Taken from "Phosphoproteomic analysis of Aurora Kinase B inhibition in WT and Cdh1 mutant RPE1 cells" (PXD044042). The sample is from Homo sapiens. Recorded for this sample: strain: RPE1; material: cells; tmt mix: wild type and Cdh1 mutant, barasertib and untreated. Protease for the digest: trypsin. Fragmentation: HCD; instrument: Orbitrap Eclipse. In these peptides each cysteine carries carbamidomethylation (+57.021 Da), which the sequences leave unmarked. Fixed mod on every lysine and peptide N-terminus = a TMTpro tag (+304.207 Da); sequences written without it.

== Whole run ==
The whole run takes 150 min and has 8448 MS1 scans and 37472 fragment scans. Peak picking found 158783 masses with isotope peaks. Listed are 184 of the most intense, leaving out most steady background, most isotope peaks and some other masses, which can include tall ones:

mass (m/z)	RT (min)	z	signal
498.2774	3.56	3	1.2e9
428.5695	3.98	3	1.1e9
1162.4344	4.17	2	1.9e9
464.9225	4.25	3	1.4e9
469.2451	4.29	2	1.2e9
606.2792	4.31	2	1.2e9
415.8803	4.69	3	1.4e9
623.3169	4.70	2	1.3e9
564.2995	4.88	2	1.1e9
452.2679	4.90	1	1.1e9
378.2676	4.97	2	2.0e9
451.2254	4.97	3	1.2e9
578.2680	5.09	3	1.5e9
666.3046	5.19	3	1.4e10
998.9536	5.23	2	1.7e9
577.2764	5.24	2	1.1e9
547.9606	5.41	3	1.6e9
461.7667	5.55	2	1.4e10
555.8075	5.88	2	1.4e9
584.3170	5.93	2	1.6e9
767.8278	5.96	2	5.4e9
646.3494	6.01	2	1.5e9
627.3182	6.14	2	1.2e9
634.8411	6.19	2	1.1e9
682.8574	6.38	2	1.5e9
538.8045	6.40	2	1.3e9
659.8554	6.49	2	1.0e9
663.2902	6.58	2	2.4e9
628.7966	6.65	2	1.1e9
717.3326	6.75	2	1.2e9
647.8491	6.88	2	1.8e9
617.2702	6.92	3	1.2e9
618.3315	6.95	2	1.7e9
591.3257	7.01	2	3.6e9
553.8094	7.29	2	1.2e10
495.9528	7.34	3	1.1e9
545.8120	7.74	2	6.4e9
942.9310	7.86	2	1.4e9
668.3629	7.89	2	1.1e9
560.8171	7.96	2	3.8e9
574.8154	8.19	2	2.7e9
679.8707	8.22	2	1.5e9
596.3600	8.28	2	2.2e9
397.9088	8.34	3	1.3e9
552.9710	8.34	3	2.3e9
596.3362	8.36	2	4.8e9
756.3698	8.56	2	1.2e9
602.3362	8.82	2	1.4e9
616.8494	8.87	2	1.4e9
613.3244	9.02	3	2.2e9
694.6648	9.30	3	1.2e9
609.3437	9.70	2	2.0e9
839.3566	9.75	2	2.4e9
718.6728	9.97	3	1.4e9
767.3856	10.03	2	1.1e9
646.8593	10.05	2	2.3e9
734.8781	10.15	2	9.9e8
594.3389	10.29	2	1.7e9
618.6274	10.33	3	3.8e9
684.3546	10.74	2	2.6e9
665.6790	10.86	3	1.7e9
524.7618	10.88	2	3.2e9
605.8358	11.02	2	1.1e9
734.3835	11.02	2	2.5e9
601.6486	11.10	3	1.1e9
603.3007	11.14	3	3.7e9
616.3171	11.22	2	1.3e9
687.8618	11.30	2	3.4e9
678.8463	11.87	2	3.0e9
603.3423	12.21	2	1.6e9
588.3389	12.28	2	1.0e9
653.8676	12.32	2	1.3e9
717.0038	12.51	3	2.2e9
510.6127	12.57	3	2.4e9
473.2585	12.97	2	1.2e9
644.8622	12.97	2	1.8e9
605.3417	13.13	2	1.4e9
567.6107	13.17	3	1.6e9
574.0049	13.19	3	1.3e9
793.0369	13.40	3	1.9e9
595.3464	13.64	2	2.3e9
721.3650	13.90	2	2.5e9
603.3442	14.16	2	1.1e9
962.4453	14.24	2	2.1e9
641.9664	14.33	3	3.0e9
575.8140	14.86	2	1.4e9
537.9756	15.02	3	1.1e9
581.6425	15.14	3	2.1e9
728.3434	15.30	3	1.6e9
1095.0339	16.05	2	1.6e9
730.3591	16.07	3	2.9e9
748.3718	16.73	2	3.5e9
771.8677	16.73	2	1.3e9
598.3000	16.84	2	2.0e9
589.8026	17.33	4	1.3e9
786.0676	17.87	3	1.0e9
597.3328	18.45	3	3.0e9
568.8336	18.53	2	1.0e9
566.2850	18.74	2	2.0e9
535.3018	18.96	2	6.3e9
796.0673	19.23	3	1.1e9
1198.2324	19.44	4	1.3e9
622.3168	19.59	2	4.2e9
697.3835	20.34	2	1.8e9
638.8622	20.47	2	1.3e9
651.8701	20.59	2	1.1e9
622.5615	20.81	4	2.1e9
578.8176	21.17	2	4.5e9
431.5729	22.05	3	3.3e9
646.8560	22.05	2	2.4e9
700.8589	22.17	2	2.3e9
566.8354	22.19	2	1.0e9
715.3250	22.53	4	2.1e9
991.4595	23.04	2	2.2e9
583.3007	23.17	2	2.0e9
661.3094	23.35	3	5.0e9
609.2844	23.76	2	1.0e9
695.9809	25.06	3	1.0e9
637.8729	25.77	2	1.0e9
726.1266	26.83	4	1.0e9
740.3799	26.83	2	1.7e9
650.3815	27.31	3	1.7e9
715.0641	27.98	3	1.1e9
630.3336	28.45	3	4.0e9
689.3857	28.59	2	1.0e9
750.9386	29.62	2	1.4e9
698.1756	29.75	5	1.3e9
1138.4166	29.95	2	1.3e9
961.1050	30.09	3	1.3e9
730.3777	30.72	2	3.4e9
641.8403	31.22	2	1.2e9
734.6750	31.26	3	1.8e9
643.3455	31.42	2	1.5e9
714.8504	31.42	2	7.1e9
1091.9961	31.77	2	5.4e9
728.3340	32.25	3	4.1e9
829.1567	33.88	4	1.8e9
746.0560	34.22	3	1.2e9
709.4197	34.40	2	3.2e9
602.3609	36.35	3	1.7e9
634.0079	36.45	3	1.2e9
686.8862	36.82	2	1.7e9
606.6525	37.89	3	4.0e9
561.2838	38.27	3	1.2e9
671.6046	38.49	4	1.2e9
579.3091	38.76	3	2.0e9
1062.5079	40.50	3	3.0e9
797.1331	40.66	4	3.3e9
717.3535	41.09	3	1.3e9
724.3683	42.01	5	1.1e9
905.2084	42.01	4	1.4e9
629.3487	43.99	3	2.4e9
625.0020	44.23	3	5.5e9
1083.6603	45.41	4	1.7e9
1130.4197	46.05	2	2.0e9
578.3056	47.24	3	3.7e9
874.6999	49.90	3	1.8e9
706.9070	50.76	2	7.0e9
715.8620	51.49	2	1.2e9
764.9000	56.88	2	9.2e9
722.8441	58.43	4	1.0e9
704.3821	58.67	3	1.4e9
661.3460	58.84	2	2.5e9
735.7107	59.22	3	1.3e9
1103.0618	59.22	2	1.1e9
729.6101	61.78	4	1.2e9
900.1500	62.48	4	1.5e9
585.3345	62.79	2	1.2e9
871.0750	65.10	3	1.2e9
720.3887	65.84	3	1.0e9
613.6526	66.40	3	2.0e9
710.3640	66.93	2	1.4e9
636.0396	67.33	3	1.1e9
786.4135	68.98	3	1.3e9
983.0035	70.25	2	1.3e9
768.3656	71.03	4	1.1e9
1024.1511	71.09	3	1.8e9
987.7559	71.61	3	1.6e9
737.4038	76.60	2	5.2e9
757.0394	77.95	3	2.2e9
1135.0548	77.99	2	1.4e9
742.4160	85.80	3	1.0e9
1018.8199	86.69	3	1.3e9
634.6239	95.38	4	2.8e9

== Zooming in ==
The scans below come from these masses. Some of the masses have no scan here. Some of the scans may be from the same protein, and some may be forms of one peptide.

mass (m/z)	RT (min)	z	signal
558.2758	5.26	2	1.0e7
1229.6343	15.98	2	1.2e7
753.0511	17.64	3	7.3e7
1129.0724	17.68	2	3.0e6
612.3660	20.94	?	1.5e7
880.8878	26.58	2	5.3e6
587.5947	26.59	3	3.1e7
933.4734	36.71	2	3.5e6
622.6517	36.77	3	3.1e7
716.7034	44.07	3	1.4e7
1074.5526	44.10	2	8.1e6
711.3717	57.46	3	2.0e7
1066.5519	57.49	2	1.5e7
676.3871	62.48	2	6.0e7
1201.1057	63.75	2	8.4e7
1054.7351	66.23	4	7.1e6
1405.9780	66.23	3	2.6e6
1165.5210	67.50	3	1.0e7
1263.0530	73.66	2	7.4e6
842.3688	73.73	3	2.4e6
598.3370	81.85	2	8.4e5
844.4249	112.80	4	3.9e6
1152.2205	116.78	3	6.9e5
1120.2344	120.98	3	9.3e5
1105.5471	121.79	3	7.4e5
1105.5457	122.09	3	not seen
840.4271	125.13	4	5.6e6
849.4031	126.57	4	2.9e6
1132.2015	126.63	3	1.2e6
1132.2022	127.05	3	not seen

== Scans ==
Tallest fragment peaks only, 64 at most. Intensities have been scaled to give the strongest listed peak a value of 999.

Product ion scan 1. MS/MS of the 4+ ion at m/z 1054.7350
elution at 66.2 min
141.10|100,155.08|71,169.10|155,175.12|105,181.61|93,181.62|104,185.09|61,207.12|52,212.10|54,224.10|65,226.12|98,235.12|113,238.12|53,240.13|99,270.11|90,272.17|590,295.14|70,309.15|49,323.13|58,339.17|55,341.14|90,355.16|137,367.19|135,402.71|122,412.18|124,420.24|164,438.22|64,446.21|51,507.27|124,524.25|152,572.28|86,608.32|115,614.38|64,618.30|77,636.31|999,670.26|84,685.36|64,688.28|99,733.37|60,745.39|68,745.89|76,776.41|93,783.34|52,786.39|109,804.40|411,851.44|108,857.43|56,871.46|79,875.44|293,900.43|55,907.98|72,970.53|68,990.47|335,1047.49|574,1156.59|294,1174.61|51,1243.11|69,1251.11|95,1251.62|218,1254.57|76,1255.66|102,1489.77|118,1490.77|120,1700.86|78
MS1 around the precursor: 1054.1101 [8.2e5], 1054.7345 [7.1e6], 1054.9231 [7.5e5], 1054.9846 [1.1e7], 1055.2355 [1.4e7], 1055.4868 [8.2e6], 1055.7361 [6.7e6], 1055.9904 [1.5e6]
Candidate peptides: {"DSEPAADGPAASEDPSATESDLPNPHVGEVSVLSSGS(ph)PR": "85%", "DSEPAADGPAASEDPSATESDLPNPHVGEVSVLSS(ph)GSPR": "5%", "DSEPAADGPAASEDPSATESDLPNPHVGEVSVLS(ph)SGSPR": "5%"}
The fragments leave the site open.
Fragment matches (best match):
int. PA-CO 141.10
int. GP 155.08
int. PA 169.10
y1 175.12
int. PS 185.09
int. PH-CO 207.12
int. PN 212.10
int. GPA 226.12
int. PH 235.12
int. PAA 240.13
int. DGP 270.11
y2 272.17
int. PNP 309.15
int. ADGP 341.14
int. PAAD 355.16
int. PAADG 412.18
b1 420.24
int. PNPH 446.21
b2 507.27
y6-H3PO4 572.28
a3 608.32
b3-H2O 618.30
b3 636.31
y6 670.26
y7-H3PO4 685.36
b4 733.37
y15-H3PO4++ 745.39
y15-H3PO4++ 13C 745.89
a5 776.41
y7 783.34
b5-H2O 786.39
b5 804.40
b6-H2O 857.43
y9-H3PO4 871.46
b6 875.44
y10-H3PO4 970.53
b7 990.47
b8 1047.49
y12-H3PO4 1156.59
y25-H3PO4++ 1251.11
y25-H3PO4++ 13C 1251.62
y12 1254.57
y13-H3PO4 1255.66
y15-H3PO4 1489.77
y15-H3PO4 13C 1490.77
y17-H3PO4 1700.86

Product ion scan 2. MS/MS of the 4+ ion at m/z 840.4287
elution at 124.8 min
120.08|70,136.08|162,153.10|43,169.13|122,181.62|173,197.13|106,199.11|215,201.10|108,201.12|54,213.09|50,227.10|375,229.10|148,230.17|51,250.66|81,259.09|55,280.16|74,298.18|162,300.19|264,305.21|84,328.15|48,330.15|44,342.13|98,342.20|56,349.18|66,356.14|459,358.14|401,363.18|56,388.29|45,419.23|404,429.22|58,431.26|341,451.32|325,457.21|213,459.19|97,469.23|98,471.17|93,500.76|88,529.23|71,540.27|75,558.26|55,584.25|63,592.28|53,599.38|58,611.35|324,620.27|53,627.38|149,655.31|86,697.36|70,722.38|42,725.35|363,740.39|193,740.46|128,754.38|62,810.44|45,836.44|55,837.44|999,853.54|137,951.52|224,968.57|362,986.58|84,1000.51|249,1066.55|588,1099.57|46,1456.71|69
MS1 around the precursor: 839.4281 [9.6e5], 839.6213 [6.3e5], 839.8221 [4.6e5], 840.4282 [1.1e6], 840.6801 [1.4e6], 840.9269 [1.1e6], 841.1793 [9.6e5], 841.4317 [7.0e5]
Candidate peptides: {"GS(ph)PVLLDPEELAPVTPMEVYPECK": "99%"}
Fragment matches:
imm(Y) 136.08
int. PV-CO 169.13
int. PV 197.13
int. TP 199.11
int. PM-CO 201.10
int. VT 201.12
int. DP 213.09
int. PE 227.10
int. PM 229.10
int. EE 259.09
int. PVT-H2O 280.16
int. PVT 298.18
tag ion 305.21
int. TPM 330.15
int. DPE 342.13
int. LLD 342.20
int. PEE 356.14
int. PME 358.14
y4++ 419.23
int. VTPM 429.22
b2-H3PO4 431.26
y1 451.32
int. PMEV 457.21
int. TPME 459.19
int. PEEL 469.23
int. DPEE 471.17
y5++ 500.76
b2 529.23
int. PEELA 540.27
y2 611.35
int. PMEVY 620.27
b4-H3PO4 627.38
int. PVTPME 655.31
a4 697.36
y3-H2O 722.38
b4 725.35
y3 740.39
b5-H3PO4 740.46
y4 837.44
b6-H3PO4 853.54
b6 951.52
b7-H3PO4 968.57
y5 1000.51
b7 1066.55
y6 1099.57
y9 1456.71

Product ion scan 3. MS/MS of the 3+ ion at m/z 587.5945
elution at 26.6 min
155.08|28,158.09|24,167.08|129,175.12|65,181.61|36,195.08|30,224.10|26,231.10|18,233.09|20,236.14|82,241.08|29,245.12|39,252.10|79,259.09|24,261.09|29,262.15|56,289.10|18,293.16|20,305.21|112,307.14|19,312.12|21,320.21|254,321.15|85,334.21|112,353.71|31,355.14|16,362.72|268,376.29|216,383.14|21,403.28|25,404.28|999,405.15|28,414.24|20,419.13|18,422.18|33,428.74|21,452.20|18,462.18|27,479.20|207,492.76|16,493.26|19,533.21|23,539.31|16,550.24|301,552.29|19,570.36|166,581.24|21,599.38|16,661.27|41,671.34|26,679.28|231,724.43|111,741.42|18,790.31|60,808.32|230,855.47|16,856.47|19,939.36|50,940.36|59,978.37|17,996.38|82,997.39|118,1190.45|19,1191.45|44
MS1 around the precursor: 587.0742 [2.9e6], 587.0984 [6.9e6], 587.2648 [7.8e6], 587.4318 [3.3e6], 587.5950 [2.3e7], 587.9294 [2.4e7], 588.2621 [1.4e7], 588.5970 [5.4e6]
Candidate peptides: {"VPS(ph)PGMEEAGCSR": "99%"}
Fragment matches:
int. PG 155.08
y1-NH3 158.09
y1 175.12
y4-H2O++ 231.10
int. ME-CO 233.09
int. EE-H2O 241.08
y2-NH3 245.12
int. EE 259.09
int. ME 261.09
y2 262.15
int. AGC 289.10
tag ion 305.21
a1 376.29
b1 404.28
y3-NH3 405.15
int. PS(ph)PG 419.13
y3 422.18
y4-NH3 462.18
y4 479.20
y5-NH3 533.21
y5 550.24
b3-H3PO4 570.36
y6-H2O 661.27
y6 679.28
b5-H3PO4 724.43
y7-H2O 790.31
y7 808.32
b6-H3PO4 855.47
y8 939.36
y8 13C 940.36
y9-H2O 978.37
y9 996.38

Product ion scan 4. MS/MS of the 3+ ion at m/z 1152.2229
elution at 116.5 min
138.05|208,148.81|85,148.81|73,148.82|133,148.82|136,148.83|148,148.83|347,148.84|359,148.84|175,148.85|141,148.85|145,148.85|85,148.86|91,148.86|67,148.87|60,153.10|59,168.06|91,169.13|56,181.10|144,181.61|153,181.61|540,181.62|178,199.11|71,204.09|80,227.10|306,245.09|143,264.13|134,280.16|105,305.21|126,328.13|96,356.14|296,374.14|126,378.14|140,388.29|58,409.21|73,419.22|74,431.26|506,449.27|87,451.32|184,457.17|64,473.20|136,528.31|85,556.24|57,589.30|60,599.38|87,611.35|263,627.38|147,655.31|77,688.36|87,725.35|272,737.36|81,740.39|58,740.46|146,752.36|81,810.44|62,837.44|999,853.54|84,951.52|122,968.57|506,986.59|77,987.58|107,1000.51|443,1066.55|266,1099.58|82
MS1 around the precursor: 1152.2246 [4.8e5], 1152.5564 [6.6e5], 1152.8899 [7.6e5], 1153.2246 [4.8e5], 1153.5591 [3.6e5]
Compared with scan 2, this peptide measures about 95.96 Da heavier. The peaks in common include scan 2's b7, y1, y2, y3, y4, y4++, y5 and y6.
Candidate peptides: {"GS(ph)PVLLDPEELAPVT(ph)PM(ox)EVYPECK": "99%"}
Fragment matches:
int. PE-CO 199.11
int. PE 227.10
int. PM(ox) 245.09
tag ion 305.21
int. PEE 356.14
int. PM(ox)E 374.14
int. PVT(ph) 378.14
y4++ 419.22
b2-H3PO4 431.26
y1 451.32
int. PM(ox)EV 473.20
b3-H3PO4 528.31
y2 611.35
b4-H3PO4 627.38
b4 725.35
y3 740.39
b5-H3PO4 740.46
y4 837.44
b6-H3PO4 853.54
b6 951.52
b7-H3PO4 968.57
y5 1000.51
b7 1066.55
y6 1099.58

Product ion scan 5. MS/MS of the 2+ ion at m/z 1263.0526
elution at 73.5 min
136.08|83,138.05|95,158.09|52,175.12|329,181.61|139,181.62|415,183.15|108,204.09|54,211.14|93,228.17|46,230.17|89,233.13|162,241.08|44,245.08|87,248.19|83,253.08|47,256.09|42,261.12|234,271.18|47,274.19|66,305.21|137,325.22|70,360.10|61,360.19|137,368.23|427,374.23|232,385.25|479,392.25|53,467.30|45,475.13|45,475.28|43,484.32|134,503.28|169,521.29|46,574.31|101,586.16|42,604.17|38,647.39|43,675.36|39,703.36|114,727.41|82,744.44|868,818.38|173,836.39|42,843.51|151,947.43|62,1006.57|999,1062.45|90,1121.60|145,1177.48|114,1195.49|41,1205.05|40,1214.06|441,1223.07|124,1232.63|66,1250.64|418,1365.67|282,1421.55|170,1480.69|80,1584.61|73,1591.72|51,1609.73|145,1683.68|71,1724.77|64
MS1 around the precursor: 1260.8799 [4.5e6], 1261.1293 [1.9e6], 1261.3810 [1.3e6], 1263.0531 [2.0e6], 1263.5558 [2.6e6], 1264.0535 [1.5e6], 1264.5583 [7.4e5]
Candidate peptides: {"S(ph)EAEDEDDEDYVPYVPLR": "99%"}
Fragment matches:
imm(Y) 136.08
y1-NH3 158.09
y1 175.12
int. PL-CO 183.15
int. PL 211.14
int. PY-CO 233.13
int. ED 245.08
int. PY 261.12
y2-NH3 271.18
tag ion 305.21
int. DED 360.10
int. YVP 360.19
y3-NH3 368.23
y3 385.25
y4-NH3 467.30
int. DEDD 475.13
y4 484.32
b2-H3PO4 503.28
b3-H3PO4 574.31
y5 647.39
b4-H3PO4 703.36
y6-NH3 727.41
y6 744.44
b5-H3PO4 818.38
y7 843.51
b6-H3PO4 947.43
y8 1006.57
b7-H3PO4 1062.45
y9 1121.60
b8-H3PO4 1177.48
parent-H3PO4++ 1214.06
y10-H2O 1232.63
y10 1250.64
y11 1365.67
b10-H3PO4 1421.55
y12 1480.69
b11-H3PO4 1584.61
y13-H2O 1591.72
y13 1609.73
b12-H3PO4 1683.68
y14 1724.77

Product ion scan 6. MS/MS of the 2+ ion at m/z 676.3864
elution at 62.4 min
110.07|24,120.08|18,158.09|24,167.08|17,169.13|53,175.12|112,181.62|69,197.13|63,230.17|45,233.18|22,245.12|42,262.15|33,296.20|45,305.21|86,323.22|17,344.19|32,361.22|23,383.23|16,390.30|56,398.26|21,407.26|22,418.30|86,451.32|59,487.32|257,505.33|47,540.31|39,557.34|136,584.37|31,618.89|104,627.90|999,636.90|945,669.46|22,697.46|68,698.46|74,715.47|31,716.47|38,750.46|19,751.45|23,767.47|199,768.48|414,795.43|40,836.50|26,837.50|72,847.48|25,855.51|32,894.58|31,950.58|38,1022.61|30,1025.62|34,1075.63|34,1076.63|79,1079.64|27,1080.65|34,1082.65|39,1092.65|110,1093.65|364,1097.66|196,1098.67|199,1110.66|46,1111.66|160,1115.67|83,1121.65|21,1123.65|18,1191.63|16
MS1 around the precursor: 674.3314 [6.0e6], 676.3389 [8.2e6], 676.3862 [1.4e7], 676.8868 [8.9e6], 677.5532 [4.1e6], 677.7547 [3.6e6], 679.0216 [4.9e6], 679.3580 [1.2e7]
Candidate peptides: {"LS(ph)PLPVVSR": "99%"}
Fragment matches:
y1-NH3 158.09
y1 175.12
y2-NH3 245.12
y2 262.15
tag ion 305.21
y3-NH3 344.19
y3 361.22
a1 390.30
b1 418.30
b2-H3PO4 487.32
y5-NH3 540.31
y5 557.34
b3-H3PO4 584.37
b4-H3PO4 697.46
y7 767.47
b4 795.43
y8-H3PO4 836.50

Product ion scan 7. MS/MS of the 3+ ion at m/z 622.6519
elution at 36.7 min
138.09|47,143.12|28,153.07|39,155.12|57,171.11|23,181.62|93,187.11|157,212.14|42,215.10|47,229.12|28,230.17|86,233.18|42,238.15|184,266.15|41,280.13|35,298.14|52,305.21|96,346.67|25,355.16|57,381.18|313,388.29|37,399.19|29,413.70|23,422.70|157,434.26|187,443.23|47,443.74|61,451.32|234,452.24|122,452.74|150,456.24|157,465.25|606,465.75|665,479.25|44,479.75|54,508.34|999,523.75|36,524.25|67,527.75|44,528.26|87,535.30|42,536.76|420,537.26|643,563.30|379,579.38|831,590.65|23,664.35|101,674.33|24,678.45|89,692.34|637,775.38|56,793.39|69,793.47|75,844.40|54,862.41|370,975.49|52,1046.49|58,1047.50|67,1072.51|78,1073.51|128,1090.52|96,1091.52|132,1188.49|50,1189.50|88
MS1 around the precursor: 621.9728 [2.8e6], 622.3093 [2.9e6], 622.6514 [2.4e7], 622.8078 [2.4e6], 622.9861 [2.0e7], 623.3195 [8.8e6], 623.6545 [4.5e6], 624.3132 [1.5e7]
Candidate peptides: {"EEETS(ph)IDVAGK": "98%"}
Fragment matches:
int. VA-CO 143.12
int. VA 171.11
int. DV-CO 187.11
int. DV 215.10
int. ID 229.12
tag ion 305.21
b1 434.26
y1 451.32
y2 508.34
a2 535.30
b2 563.30
y3 579.38
a3 664.35
b3-H2O 674.33
y4 678.45
b3 692.34
b4-H2O 775.38
b4 793.39
y5 793.47
b5-H3PO4 862.41
b6-H3PO4 975.49
b7-H3PO4 1090.52
b7 1188.49

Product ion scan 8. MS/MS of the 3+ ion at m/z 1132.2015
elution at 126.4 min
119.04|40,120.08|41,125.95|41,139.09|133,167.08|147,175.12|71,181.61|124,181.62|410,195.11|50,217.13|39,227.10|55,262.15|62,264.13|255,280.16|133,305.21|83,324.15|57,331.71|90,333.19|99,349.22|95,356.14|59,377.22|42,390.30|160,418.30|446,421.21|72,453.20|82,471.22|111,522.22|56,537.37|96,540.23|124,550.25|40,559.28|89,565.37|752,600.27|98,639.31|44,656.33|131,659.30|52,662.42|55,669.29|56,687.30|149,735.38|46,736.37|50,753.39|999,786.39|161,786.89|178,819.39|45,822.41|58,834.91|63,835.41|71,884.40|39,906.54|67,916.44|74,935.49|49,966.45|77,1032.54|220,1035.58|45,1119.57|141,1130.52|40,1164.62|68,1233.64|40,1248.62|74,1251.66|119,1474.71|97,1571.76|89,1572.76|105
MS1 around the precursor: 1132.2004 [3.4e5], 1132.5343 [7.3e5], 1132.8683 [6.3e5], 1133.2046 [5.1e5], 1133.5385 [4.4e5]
Candidate peptides: {"LFPPFEESPLS(ph)PPPEESPLS(ph)PPPEASR": "90%", "LFPPFEES(ph)PLSPPPEESPLS(ph)PPPEASR": "5%"}
The fragments leave the site open.
Fragment matches (best match):
imm(F) 120.08
y1 175.12
int. PP 195.11
int. PE 227.10
y2 262.15
tag ion 305.21
int. PPE 324.15
y3 333.19
int. PEE 356.14
a1 390.30
b1 418.30
int. PPPE 421.21
int. PPEE 453.20
int. PPFE 471.22
a2 537.37
int. PPEES 540.23
int. PPPEE 550.25
y5 559.28
b2 565.37
int. PPFEE 600.27
y6-NH3 639.31
y6 656.33
b3 662.42
int. PPFEES 687.30
y7-H2O 735.38
y7-NH3 736.37
y7 753.39
y15-H3PO4++ 786.39
y15-H3PO4++ 13C 786.89
y8-H3PO4 822.41
y16-H3PO4++ 834.91
y16-H3PO4++ 13C 835.41
b5 906.54
y9-H3PO4 935.49
y10-H3PO4 1032.54
b6 1035.58
y11-H3PO4 1119.57
y10 1130.52
b7 1164.62
b8-H2O 1233.64
y12-H3PO4 1248.62
b8 1251.66
y14-H3PO4 1474.71
y15-H3PO4 1571.76
y15-H3PO4 13C 1572.76

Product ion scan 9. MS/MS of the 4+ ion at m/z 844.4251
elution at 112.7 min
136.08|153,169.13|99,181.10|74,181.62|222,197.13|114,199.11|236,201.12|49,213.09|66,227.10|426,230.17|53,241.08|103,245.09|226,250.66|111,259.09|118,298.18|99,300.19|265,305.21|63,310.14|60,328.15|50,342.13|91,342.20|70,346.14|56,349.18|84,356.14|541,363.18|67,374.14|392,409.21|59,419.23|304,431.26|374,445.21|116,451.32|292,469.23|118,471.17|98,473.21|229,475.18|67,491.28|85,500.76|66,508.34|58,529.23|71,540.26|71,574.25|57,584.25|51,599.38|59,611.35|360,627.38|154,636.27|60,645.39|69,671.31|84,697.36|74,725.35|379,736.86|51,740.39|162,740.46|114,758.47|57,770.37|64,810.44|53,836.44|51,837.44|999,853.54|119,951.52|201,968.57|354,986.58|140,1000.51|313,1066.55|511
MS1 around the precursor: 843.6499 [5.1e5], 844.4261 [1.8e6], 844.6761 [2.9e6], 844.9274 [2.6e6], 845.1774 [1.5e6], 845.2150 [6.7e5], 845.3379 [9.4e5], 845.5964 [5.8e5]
Compared with scan 4, the neutral mass is about 79.98 Da lighter. Shared peaks include that scan's b6, b7, y1, y2, y3, y4, y4++ and y5.
Candidate peptides: {"GS(ph)PVLLDPEELAPVTPM(ox)EVYPECK": "90%"}
Fragment matches:
imm(Y) 136.08
int. PV-CO 169.13
int. TP-H2O 181.10
int. PV 197.13
int. TP 199.11
int. VT 201.12
int. DP 213.09
int. PE 227.10
int. EE-H2O 241.08
int. PM(ox) 245.09
int. EE 259.09
int. PVT 298.18
tag ion 305.21
int. DPE 342.13
int. LLD 342.20
int. TPM(ox) 346.14
int. PEE 356.14
int. PM(ox)E 374.14
y4++ 419.23
b2-H3PO4 431.26
int. VTPM(ox) 445.21
y1 451.32
int. PEEL 469.23
int. DPEE 471.17
int. PM(ox)EV 473.21
int. TPM(ox)E 475.18
y5++ 500.76
b2 529.23
int. PEELA 540.26
y2 611.35
b4-H3PO4 627.38
int. PM(ox)EVY 636.27
int. PVTPM(ox)E 671.31
a4 697.36
b4 725.35
y9++ 736.86
y3 740.39
b5-H3PO4 740.46
y4 837.44
b6-H3PO4 853.54
b6 951.52
b7-H3PO4 968.57
y5 1000.51
b7 1066.55

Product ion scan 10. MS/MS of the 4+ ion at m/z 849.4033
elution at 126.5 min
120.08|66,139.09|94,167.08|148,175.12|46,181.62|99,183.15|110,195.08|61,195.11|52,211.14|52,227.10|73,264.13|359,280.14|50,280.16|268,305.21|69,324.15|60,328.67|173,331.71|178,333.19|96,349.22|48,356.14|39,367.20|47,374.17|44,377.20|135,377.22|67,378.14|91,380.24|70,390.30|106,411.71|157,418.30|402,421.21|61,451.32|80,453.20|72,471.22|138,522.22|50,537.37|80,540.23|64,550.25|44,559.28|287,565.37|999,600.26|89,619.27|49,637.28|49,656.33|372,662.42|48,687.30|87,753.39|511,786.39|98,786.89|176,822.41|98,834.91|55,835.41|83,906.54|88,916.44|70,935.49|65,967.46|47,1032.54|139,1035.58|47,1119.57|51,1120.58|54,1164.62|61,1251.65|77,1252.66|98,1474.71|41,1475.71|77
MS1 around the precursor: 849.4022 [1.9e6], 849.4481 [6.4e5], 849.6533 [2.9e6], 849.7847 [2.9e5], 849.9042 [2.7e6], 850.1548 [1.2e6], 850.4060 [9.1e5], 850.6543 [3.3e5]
The same neutral mass as scan 8, at another charge and at about the same time. Recurring here: that scan's b6, b7, b8, y1, y3, y5, y6 and y7.
Candidate peptides: {"LFPPFEESPLS(ph)PPPEESPLS(ph)PPPEASR": "90%", "LFPPFEES(ph)PLSPPPEESPLS(ph)PPPEASR": "5%"}
The fragments leave the site open.
Fragment matches (best match):
imm(F) 120.08
y1 175.12
int. PL-CO 183.15
int. PP 195.11
int. PL 211.14
int. PE 227.10
y5++ 280.14
tag ion 305.21
int. PPE 324.15
y6++ 328.67
y3 333.19
int. PEE 356.14
int. PFE 374.17
y7++ 377.20
int. PLS(ph) 378.14
a1 390.30
y8-H3PO4++ 411.71
b1 418.30
int. PPPE 421.21
int. PPEE 453.20
int. PPFE 471.22
a2 537.37
int. PPEES 540.23
int. PPPEE 550.25
y5 559.28
b2 565.37
int. PPFEE 600.26
int. PPPEES 637.28
y6 656.33
b3 662.42
int. PPFEES 687.30
y7 753.39
y15-H3PO4++ 786.39
y15-H3PO4++ 13C 786.89
y8-H3PO4 822.41
y16-H3PO4++ 834.91
y16-H3PO4++ 13C 835.41
b5 906.54
y9-H3PO4 935.49
y10-H3PO4 1032.54
b6 1035.58
y11-H3PO4 1119.57
y11-H3PO4 13C 1120.58
b7 1164.62
b8 1251.65
b8 13C 1252.66
y14-H3PO4 1474.71

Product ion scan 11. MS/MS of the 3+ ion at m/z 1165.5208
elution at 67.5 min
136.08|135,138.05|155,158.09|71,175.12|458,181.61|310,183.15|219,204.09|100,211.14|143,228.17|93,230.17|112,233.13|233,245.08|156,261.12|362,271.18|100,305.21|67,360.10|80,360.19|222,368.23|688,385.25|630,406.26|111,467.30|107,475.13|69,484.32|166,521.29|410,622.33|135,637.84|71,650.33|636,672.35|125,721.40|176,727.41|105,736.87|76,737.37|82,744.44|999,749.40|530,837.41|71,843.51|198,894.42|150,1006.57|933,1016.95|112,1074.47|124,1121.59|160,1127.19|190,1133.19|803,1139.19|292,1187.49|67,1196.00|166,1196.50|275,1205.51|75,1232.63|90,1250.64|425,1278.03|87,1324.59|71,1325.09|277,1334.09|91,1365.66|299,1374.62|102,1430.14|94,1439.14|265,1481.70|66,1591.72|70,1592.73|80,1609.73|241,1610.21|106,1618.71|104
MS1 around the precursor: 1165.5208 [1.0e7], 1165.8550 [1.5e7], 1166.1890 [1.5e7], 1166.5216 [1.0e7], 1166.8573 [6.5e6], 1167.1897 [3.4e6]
Compared with scan 5, this peptide measures about 969.45 Da heavier. Recurring here: scan 5's y4, y6, y7, y8, y9, y10, y11 and y13.
Candidate peptides: {"TDEVPAGGSRS(ph)EAEDEDDEDYVPYVPLR": "90%", "TDEVPAGGS(ph)RSEAEDEDDEDYVPYVPLR": "5%"}
The fragments leave the site open.
Fragment matches (best match):
imm(Y) 136.08
y1-NH3 158.09
y1 175.12
int. PL-CO 183.15
int. PL 211.14
int. PY-CO 233.13
int. DE 245.08
int. PY 261.12
y2-NH3 271.18
tag ion 305.21
int. DED 360.10
int. YVP 360.19
y3-NH3 368.23
y3 385.25
b1 406.26
y4-NH3 467.30
int. DEDD 475.13
y4 484.32
b2 521.29
a3 622.33
b10++ 637.84
b3 650.33
b11-H3PO4++ 672.35
a4 721.40
y6-NH3 727.41
b12-H3PO4++ 736.87
b12-H3PO4++ 13C 737.37
y6 744.44
b4 749.40
y7 843.51
b15-H3PO4++ 894.42
y8 1006.57
y9 1121.59
b20-H3PO4++ 1196.00
b20-H3PO4++ 13C 1196.50
y10-H2O 1232.63
y10 1250.64
y24-H3PO4++ 1324.59
y11 1365.66
y13-H2O 1591.72
y13-H2O 13C 1592.73
y13 1609.73

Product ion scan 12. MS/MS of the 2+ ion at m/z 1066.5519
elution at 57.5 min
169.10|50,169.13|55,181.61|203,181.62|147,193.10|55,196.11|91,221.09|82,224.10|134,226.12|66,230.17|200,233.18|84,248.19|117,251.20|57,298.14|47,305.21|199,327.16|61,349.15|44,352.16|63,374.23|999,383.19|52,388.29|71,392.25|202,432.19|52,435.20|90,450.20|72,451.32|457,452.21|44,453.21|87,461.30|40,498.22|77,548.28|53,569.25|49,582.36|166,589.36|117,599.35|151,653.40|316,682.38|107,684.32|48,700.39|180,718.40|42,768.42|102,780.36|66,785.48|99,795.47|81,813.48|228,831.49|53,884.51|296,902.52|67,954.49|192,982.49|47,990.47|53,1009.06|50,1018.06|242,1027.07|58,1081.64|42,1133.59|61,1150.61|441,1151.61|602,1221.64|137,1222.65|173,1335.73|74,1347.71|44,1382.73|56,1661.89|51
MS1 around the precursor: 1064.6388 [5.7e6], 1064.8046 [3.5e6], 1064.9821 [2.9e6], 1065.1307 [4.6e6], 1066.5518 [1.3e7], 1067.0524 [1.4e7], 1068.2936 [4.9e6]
Candidate peptides: {"S(ph)PQTLAPVGEDAMK": "98%"}
Fragment matches:
tag ion 305.21
int. PQT 327.16
int. PVGE 383.19
y1 451.32
int. PVGED 498.22
int. PVGEDA 569.25
y2 582.36
b3-H3PO4 599.35
y3 653.40
b4-H3PO4 700.39
y4 768.42
b4-H2O 780.36
b5-H3PO4 813.48
b6-H3PO4 884.51
y6 954.49
b6 982.49
y8 1150.61
y8 13C 1151.61
y9 1221.64
y9 13C 1222.65

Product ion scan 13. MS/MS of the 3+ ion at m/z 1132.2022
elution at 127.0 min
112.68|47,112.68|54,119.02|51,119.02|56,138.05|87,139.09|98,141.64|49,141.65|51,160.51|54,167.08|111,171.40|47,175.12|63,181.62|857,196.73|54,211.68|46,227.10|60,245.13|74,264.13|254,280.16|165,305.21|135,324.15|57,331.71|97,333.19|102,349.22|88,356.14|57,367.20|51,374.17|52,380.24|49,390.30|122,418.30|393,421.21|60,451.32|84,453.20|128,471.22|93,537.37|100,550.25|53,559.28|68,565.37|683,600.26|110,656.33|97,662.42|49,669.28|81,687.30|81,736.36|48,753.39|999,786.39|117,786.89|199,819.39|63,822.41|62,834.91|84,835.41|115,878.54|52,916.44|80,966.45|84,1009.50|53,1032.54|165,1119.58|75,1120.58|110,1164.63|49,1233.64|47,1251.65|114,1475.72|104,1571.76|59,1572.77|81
The same neutral mass as scan 10, in a different charge state. The peaks in common include scan 10's b3, b7, b8, y1, y3, y5, y6 and y7.
Candidate peptides: {"LFPPFEESPLS(ph)PPPEESPLS(ph)PPPEASR": "85%", "LFPPFEES(ph)PLSPPPEESPLS(ph)PPPEASR": "10%"}
The fragments leave the site open.
Fragment matches (best match):
y1 175.12
int. PE 227.10
int. FP 245.13
tag ion 305.21
int. PPE 324.15
y3 333.19
int. PEE 356.14
int. PFE 374.17
a1 390.30
b1 418.30
int. PPPE 421.21
int. PPEE 453.20
int. PPFE 471.22
a2 537.37
int. PPPEE 550.25
y5 559.28
b2 565.37
int. PPFEE 600.26
y6 656.33
b3 662.42
int. PPFEES 687.30
y7-NH3 736.36
y7 753.39
y15-H3PO4++ 786.39
y15-H3PO4++ 13C 786.89
y8-H3PO4 822.41
y16-H3PO4++ 834.91
y16-H3PO4++ 13C 835.41
y10-H3PO4 1032.54
y11-H3PO4 1119.58
b7 1164.63
b8-H2O 1233.64
b8 1251.65
y15-H3PO4 1571.76
y15-H3PO4 13C 1572.77

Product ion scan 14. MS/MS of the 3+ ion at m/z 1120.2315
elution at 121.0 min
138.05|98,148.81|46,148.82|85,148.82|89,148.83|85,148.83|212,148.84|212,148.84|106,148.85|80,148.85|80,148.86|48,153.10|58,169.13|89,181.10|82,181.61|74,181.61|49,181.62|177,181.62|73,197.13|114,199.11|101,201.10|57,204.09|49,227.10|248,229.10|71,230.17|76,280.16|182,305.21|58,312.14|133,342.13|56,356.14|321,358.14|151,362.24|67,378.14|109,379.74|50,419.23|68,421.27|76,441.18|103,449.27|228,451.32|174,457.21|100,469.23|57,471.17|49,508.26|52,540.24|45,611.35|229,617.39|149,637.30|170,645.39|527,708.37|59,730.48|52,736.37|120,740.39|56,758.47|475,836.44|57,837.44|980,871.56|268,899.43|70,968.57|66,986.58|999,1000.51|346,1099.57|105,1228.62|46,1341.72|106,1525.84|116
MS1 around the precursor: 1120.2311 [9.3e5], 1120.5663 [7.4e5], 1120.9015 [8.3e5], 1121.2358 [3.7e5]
The same neutral mass as scan 2, in a different charge state, but 4 min earlier. A modification may sit on another residue here, which would move the fragments between the two sites. Recurring here: that scan's y1, y2, y3, y4, y4++, y5 and y6.
Candidate peptides: {"GSPVLLDPEELAPVT(ph)PMEVYPECK": "99%"}
Fragment matches:
int. PV-CO 169.13
int. PV 197.13
int. PE-CO 199.11
int. PM-CO 201.10
int. PE 227.10
int. PM 229.10
tag ion 305.21
int. DPE 342.13
int. PEE 356.14
int. PME 358.14
b1 362.24
int. PVT(ph) 378.14
y4++ 419.23
a2 421.27
b2 449.27
y1 451.32
int. PMEV 457.21
int. PEEL 469.23
int. DPEE 471.17
y2 611.35
a4 617.39
b4 645.39
a5 730.48
y3 740.39
b5 758.47
y4 837.44
b6 871.56
b7-H2O 968.57
b7 986.58
y5 1000.51
y6 1099.57
y7 1228.62
b10 1341.72
b12 1525.84

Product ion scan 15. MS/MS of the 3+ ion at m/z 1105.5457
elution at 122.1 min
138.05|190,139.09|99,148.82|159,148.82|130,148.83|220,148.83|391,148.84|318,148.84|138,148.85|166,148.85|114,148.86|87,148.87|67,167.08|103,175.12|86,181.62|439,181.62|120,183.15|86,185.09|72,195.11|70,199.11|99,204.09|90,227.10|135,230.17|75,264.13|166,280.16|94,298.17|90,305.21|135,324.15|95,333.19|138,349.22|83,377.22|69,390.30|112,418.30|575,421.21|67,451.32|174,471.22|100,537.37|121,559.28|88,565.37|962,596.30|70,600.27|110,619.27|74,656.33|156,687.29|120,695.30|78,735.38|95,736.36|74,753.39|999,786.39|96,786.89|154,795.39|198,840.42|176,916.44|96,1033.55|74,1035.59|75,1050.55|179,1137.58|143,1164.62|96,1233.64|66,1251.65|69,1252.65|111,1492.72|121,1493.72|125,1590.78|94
Against scan 8, the neutral mass is about 79.97 Da lighter. Shared peaks include scan 8's b6, b7, b8, y1, y3, y5, y6 and y7. Shifted by that mass: that scan's y10 to 1050.55.
Candidate peptides: {"LFPPFEESPLS(ph)PPPEESPLSPPPEASR": "80%", "LFPPFEES(ph)PLSPPPEESPLSPPPEASR": "15%"}
The fragments leave the site open.
Fragment matches (best match):
int. SP-H2O 167.08
y1 175.12
int. SP 185.09
int. PP 195.11
int. PE-CO 199.11
int. PE 227.10
int. SPL-H2O 280.16
int. SPL 298.17
tag ion 305.21
int. PPE 324.15
y3 333.19
a1 390.30
b1 418.30
int. PPPE 421.21
int. PPFE 471.22
a2 537.37
y5 559.28
b2 565.37
int. PPFEE 600.27
y6 656.33
int. PPFEES 687.29
y7-H2O 735.38
y7-NH3 736.36
y7 753.39
y15-H2O++ 786.39
y15-H2O++ 13C 786.89
y15++ 795.39
y8 840.42
b6 1035.59
y10 1050.55
y11 1137.58
b7 1164.62
b8-H2O 1233.64
b8 1251.65
y14 1492.72
y14 13C 1493.72

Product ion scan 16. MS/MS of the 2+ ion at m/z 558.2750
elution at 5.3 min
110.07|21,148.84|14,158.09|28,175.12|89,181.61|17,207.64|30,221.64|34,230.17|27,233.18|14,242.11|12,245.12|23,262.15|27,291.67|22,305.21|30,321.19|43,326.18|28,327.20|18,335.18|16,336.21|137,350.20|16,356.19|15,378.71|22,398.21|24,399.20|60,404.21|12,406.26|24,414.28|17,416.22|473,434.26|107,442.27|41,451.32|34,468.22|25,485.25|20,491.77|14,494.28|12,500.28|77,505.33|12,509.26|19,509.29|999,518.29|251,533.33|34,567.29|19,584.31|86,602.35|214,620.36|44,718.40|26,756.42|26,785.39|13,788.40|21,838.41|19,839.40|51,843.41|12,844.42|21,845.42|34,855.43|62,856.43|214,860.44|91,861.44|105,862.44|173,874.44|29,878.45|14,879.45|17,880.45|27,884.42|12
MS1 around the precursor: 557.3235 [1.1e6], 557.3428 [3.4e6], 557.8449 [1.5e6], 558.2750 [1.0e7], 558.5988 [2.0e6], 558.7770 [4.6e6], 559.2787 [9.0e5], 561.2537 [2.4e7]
Candidate peptides: {"EVS(ph)PGSR": "99%"}
Fragment matches:
y1-NH3 158.09
y1 175.12
int. PGS 242.11
y2-NH3 245.12
y2 262.15
tag ion 305.21
y4-H2O 398.21
y4-NH3 399.20
a1 406.26
y4 416.22
b1 434.26
y5-H3PO4 485.25
a2 505.33
parent-H3PO4++ 509.29
b2 533.33
y6-H3PO4 584.31
b3-H3PO4 602.35
b5-H3PO4 756.42

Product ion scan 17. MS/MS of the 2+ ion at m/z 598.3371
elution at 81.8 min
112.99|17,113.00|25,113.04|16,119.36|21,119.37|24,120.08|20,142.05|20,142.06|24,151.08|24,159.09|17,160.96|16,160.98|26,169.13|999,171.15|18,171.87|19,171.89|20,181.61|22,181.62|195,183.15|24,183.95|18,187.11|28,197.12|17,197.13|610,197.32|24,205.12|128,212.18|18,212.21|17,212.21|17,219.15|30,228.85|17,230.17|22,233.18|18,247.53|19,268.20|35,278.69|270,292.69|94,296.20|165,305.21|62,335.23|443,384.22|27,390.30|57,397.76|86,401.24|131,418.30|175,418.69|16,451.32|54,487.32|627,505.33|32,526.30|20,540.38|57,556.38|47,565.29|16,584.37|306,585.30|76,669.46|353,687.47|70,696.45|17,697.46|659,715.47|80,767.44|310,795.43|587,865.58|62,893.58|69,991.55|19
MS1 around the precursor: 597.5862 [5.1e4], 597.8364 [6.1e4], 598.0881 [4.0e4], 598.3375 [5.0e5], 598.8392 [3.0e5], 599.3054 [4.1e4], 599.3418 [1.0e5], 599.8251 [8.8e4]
Compared with scan 6, the neutral mass is about 156.10 Da lighter. Recurring here: scan 6's b1 and b4. Shifted by that mass: that scan's y3 to 205.12 (y2 here), y5 to 401.24 (y4 here).
Candidate peptides: {"LS(ph)PLPVVS": "99%"}
Fragment matches:
y2-H2O 187.11
y2 205.12
int. PVV 296.20
tag ion 305.21
a1 390.30
y4 401.24
b1 418.30
b2-H3PO4 487.32
b3-H3PO4 584.37
b2 585.30
b4-H3PO4 697.46
a4 767.44
b4 795.43
b6-H3PO4 893.58
b6 991.55

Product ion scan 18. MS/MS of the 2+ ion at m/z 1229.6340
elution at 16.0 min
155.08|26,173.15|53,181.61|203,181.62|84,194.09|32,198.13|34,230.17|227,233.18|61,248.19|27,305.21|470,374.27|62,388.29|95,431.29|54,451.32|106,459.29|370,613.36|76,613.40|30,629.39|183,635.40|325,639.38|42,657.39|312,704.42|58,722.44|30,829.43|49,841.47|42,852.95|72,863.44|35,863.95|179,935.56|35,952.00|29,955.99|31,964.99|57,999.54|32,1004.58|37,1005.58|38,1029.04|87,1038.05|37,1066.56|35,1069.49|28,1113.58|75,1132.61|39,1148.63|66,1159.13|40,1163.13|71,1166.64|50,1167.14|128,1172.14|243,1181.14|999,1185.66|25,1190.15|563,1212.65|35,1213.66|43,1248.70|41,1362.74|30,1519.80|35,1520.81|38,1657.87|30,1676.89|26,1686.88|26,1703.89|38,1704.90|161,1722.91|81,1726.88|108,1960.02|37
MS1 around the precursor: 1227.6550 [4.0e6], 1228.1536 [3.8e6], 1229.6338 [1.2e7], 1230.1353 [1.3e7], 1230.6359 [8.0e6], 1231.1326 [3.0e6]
Candidate peptides: {"PGPTPSGTNVGSS(ph)GRSPSK": "70%", "PGPTPSGTNVGS(ph)SGRSPSK": "25%", "PGPTPSGTNVGSSGRS(ph)PSK": "5%"}
The fragments leave the site open.
Fragment matches (best match):
tag ion 305.21
a1 374.27
a2 431.29
y1 451.32
b2 459.29
a4 629.39
y3 635.40
b4-H2O 639.38
b4 657.39
y4-H2O 704.42
y4 722.44
b6 841.47
b16-H3PO4++ 863.44
y6 935.56
b8 999.54
y7-H3PO4 1004.58
y7-H3PO4 13C 1005.58
b9 1113.58
y9-H3PO4 1148.63
b10 1212.65
b10 13C 1213.66
y13-H3PO4 1519.80
y13-H3PO4 13C 1520.81
y15-H3PO4 1703.89

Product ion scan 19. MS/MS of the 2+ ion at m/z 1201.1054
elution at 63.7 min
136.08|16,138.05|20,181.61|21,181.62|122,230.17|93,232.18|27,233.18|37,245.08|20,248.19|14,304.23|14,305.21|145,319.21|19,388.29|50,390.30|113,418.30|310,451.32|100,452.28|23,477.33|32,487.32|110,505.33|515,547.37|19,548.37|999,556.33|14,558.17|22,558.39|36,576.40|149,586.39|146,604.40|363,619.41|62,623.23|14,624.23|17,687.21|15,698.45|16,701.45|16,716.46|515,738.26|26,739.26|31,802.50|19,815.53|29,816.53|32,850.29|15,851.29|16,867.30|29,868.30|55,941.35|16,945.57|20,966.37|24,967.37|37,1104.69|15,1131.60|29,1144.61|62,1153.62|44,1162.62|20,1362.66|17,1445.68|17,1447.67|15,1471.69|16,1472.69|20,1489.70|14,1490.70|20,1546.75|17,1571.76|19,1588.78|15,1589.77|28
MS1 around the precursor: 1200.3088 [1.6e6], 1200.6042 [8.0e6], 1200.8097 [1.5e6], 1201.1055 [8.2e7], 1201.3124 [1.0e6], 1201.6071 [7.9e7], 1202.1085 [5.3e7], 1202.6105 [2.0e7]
Candidate peptides: unassigned

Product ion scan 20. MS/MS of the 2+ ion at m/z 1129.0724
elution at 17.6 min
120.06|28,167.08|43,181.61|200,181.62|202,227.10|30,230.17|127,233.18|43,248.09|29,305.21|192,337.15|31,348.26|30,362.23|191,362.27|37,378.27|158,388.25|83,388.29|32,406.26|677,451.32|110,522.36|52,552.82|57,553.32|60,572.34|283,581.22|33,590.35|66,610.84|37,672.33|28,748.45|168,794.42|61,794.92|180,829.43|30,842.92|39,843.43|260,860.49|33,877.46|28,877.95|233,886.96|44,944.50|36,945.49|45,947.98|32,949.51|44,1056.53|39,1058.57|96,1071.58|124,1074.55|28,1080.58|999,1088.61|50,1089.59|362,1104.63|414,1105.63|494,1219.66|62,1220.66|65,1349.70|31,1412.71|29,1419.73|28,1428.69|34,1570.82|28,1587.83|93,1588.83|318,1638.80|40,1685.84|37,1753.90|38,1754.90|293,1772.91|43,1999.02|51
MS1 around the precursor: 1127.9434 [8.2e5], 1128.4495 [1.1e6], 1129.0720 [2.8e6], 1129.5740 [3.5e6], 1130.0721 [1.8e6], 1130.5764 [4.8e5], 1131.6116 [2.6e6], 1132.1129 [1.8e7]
Candidate peptides: {"TPS(ph)PAAEDAREPEAK": "99%"}
Fragment matches:
tag ion 305.21
a1 378.27
b1 406.26
y1 451.32
y2 522.36
y7++ 552.82
y7++ 13C 553.32
b3-H3PO4 572.34
y4 748.45
y12++ 794.42
y14-H3PO4++ 877.46
y7 1104.63
y7 13C 1105.63
y8 1219.66
y8 13C 1220.66
y10 1419.73
y12 1587.83
y14-H3PO4 1753.90

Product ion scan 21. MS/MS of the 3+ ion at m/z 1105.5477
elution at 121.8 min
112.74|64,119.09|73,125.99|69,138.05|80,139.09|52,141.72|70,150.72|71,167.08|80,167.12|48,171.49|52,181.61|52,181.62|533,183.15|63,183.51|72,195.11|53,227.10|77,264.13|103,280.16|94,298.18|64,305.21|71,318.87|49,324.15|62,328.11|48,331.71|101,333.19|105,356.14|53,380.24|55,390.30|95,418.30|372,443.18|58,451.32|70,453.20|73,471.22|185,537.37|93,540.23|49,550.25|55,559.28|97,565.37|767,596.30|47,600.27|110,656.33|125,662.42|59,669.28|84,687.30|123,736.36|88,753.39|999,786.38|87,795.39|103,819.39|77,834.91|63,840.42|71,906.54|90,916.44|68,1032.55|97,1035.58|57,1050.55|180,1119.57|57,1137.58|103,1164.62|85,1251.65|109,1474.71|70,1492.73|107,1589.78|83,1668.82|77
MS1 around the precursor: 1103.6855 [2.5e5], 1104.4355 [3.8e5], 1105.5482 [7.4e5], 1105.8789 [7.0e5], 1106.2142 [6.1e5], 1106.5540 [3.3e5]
Against scan 8, the neutral mass is about 79.96 Da lighter. Shared peaks include scan 8's b5, b6, b7, b8, y3, y5, y6 and y7. Shifted by that mass: scan 8's y10 to 1050.55.
Candidate peptides: {"LFPPFEESPLS(ph)PPPEESPLSPPPEASR": "80%", "LFPPFEESPLSPPPEES(ph)PLSPPPEASR": "15%", "LFPPFEES(ph)PLSPPPEESPLSPPPEASR": "5%"}
The fragments leave the site open.
Fragment matches (best match):
int. PP-CO 167.12
int. PP 195.11
int. PE 227.10
int. SPL-H2O 280.16
int. SPL 298.18
tag ion 305.21
int. PPE 324.15
y3 333.19
int. PEE 356.14
a1 390.30
b1 418.30
int. EESP 443.18
int. PPEE 453.20
int. PPFE 471.22
a2 537.37
int. PPEES 540.23
int. PPPEE 550.25
y5 559.28
b2 565.37
int. PPFEE 600.27
y6 656.33
b3 662.42
int. PPFEES 687.30
y7-NH3 736.36
y7 753.39
y15-H2O++ 786.38
y15++ 795.39
y16-H2O++ 834.91
y8 840.42
b5 906.54
y10-H2O 1032.55
b6 1035.58
y10 1050.55
y11-H2O 1119.57
y11 1137.58
b7 1164.62
b8 1251.65
y14-H2O 1474.71
y14 1492.73
y15 1589.78
y16-H2O 1668.82

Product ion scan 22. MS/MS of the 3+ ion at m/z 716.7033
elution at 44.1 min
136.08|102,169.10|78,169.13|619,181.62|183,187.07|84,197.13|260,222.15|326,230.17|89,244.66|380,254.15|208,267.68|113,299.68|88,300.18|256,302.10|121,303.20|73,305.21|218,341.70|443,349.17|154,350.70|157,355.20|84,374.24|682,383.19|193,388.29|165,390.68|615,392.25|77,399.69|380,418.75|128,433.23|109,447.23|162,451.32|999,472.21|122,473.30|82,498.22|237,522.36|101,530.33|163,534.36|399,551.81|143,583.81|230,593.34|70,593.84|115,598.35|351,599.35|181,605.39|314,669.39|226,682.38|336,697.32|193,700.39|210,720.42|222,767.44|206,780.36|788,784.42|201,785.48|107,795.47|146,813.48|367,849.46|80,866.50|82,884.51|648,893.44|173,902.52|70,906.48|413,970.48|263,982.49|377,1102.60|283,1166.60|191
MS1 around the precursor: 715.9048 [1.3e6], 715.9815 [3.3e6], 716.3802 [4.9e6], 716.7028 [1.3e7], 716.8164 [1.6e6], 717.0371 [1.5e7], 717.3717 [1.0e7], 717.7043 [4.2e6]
Relative to scan 12, this peptide measures about 16.00 Da heavier. Shared peaks include scan 12's b6 and y1. Shifted by that mass: that scan's y2 to 598.35, y3 to 669.39, y4 to 784.42, y6 to 970.48, y8 to 1166.60.
Candidate peptides: {"S(ph)PQTLAPVGEDAM(ox)K": "99%"}
Fragment matches:
int. PVG 254.15
y2-CH4SO++ 267.68
y2++ 299.68
int. GED 302.10
tag ion 305.21
int. PVGE 383.19
y1 451.32
b1 472.21
int. PVGED 498.22
y2-CH4SO 534.36
y8-CH4SO++ 551.81
y8++ 583.81
y2 598.35
b3-H3PO4 599.35
y3-CH4SO 605.39
y3 669.39
b3 697.32
b4-H3PO4 700.39
y4-CH4SO 720.42
b4-H2O 780.36
y4 784.42
b5-H3PO4 813.48
y5-CH4SO 849.46
b6-H3PO4 884.51
b5-H2O 893.44
y6-CH4SO 906.48
y6 970.48
b6 982.49
y8-CH4SO 1102.60
y8 1166.60

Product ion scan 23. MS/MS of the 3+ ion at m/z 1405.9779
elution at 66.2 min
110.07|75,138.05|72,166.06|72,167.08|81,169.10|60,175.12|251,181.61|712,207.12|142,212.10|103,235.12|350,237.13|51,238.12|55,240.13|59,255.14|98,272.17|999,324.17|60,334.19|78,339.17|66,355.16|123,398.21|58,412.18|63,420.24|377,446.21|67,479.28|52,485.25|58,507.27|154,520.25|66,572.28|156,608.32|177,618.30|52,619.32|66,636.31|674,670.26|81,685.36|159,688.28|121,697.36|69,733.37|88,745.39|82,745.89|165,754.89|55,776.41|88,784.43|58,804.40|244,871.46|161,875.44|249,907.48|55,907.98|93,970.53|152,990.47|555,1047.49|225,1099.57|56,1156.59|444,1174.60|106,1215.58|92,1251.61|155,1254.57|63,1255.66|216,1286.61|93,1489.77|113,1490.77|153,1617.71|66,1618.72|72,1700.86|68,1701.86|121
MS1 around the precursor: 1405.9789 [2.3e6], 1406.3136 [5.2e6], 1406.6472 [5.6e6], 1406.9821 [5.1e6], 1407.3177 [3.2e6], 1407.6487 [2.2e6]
Same neutral mass as scan 1, at another charge and at about the same time. Shared peaks include scan 1's b4, b5, b6, b7, b8, y1, y2 and y12.
Candidate peptides: {"DSEPAADGPAASEDPSATESDLPNPHVGEVSVLSSGS(ph)PR": "98%"}
Fragment matches:
imm(H) 110.07
int. PA 169.10
y1 175.12
int. PH-CO 207.12
int. PN 212.10
int. PH 235.12
int. HV 237.13
int. PAA 240.13
y2-NH3 255.14
y2 272.17
int. PHV 334.19
int. PAAD 355.16
y4-H3PO4 398.21
int. PAADG 412.18
b1 420.24
int. PNPH 446.21
a2 479.28
y5-H3PO4 485.25
b2 507.27
int. PHVGE 520.25
y6-H3PO4 572.28
a3 608.32
b3-H2O 618.30
int. PHVGEV 619.32
b3 636.31
y7-H3PO4 685.36
b4 733.37
y15-H3PO4++ 745.39
a5 776.41
y8-H3PO4 784.43
b5 804.40
y9-H3PO4 871.46
b6 875.44
y18-H3PO4++ 907.48
y18-H3PO4++ 13C 907.98
y10-H3PO4 970.53
b7 990.47
b8 1047.49
y11-H3PO4 1099.57
y12-H3PO4 1156.59
b10 1215.58
y12 1254.57
y13-H3PO4 1255.66
b11 1286.61
y15-H3PO4 1489.77
y15-H3PO4 13C 1490.77
b14 1617.71
b14 13C 1618.72
y17-H3PO4 1700.86
y17-H3PO4 13C 1701.86

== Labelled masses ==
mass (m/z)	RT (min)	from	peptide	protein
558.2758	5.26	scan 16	EVS(ph)PGSR	UIMC1 (or a close relative)
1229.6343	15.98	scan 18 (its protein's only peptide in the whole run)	PGPTPSGTNVGSS(ph)GRSPSK (site uncertain)	SEC61B (rests on one peptide)
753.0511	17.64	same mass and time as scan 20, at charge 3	TPS(ph)PAAEDAREPEAK	SYMPK
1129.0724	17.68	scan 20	TPS(ph)PAAEDAREPEAK	SYMPK
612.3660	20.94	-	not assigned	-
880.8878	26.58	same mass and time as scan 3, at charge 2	VPS(ph)PGMEEAGCSR	UIMC1
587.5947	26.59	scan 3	VPS(ph)PGMEEAGCSR	UIMC1
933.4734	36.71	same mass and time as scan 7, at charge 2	EEETS(ph)IDVAGK	SLC16A1
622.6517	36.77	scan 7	EEETS(ph)IDVAGK	SLC16A1
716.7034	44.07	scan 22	S(ph)PQTLAPVGEDAM(ox)K	SYMPK
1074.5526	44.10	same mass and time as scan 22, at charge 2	S(ph)PQTLAPVGEDAM(ox)K	SYMPK
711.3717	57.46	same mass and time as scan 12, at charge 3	S(ph)PQTLAPVGEDAMK	SYMPK
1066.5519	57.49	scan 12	S(ph)PQTLAPVGEDAMK	SYMPK
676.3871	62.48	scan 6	LS(ph)PLPVVSR	KMT2D
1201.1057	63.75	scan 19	not assigned	-
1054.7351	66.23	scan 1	DSEPAADGPAASEDPSATESDLPNPHVGEVSVLSSGS(ph)PR (site uncertain)	KMT2D
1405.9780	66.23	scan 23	DSEPAADGPAASEDPSATESDLPNPHVGEVSVLSSGS(ph)PR	KMT2D
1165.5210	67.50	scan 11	TDEVPAGGSRS(ph)EAEDEDDEDYVPYVPLR (site uncertain)	DDX41
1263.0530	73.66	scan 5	S(ph)EAEDEDDEDYVPYVPLR	DDX41
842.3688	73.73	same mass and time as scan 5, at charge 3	S(ph)EAEDEDDEDYVPYVPLR	DDX41
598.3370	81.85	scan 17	LS(ph)PLPVVS	KMT2D
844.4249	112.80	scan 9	GS(ph)PVLLDPEELAPVTPM(ox)EVYPECK	KMT2D
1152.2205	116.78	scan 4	GS(ph)PVLLDPEELAPVT(ph)PM(ox)EVYPECK	KMT2D
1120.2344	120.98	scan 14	GSPVLLDPEELAPVT(ph)PMEVYPECK	KMT2D
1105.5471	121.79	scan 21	LFPPFEESPLS(ph)PPPEESPLSPPPEASR (site uncertain)	KMT2D
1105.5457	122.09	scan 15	LFPPFEESPLS(ph)PPPEESPLSPPPEASR (site uncertain)	KMT2D
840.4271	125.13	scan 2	GS(ph)PVLLDPEELAPVTPMEVYPECK	KMT2D
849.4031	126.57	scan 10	LFPPFEESPLS(ph)PPPEESPLS(ph)PPPEASR (site uncertain)	KMT2D
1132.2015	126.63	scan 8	LFPPFEESPLS(ph)PPPEESPLS(ph)PPPEASR (site uncertain)	KMT2D
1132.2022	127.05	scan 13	LFPPFEESPLS(ph)PPPEESPLS(ph)PPPEASR (site uncertain)	KMT2D

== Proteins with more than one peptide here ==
- Scans 1, 2, 4, 6, 8, 9, 10, 13, 14, 15, 17, 21 and 23: 5 peptides of Histone-lysine N-methyltransferase 2D (KMT2D, O14686). These scans cover residues 12-50, 599-625, 653-661 and 1150-1173 of its 5537 residues.
- Scans 3 and 16: 2 peptides of BRCA1-A complex subunit RAP80 (UIMC1, Q96RL1). These scans cover residues 461-467 and 651-663 of its 719 residues. 1 of the peptides could also come from a close relative.
- Scans 5 and 11: 2 peptides of Probable ATP-dependent RNA helicase DDX41 (DDX41, Q9UJV9). These scans cover residues 13-40 of its 622 residues.
- Scans 12, 20 and 22: 2 peptides of Symplekin (SYMPK, Q92797). These scans cover residues 1243-1271 of its 1274 residues.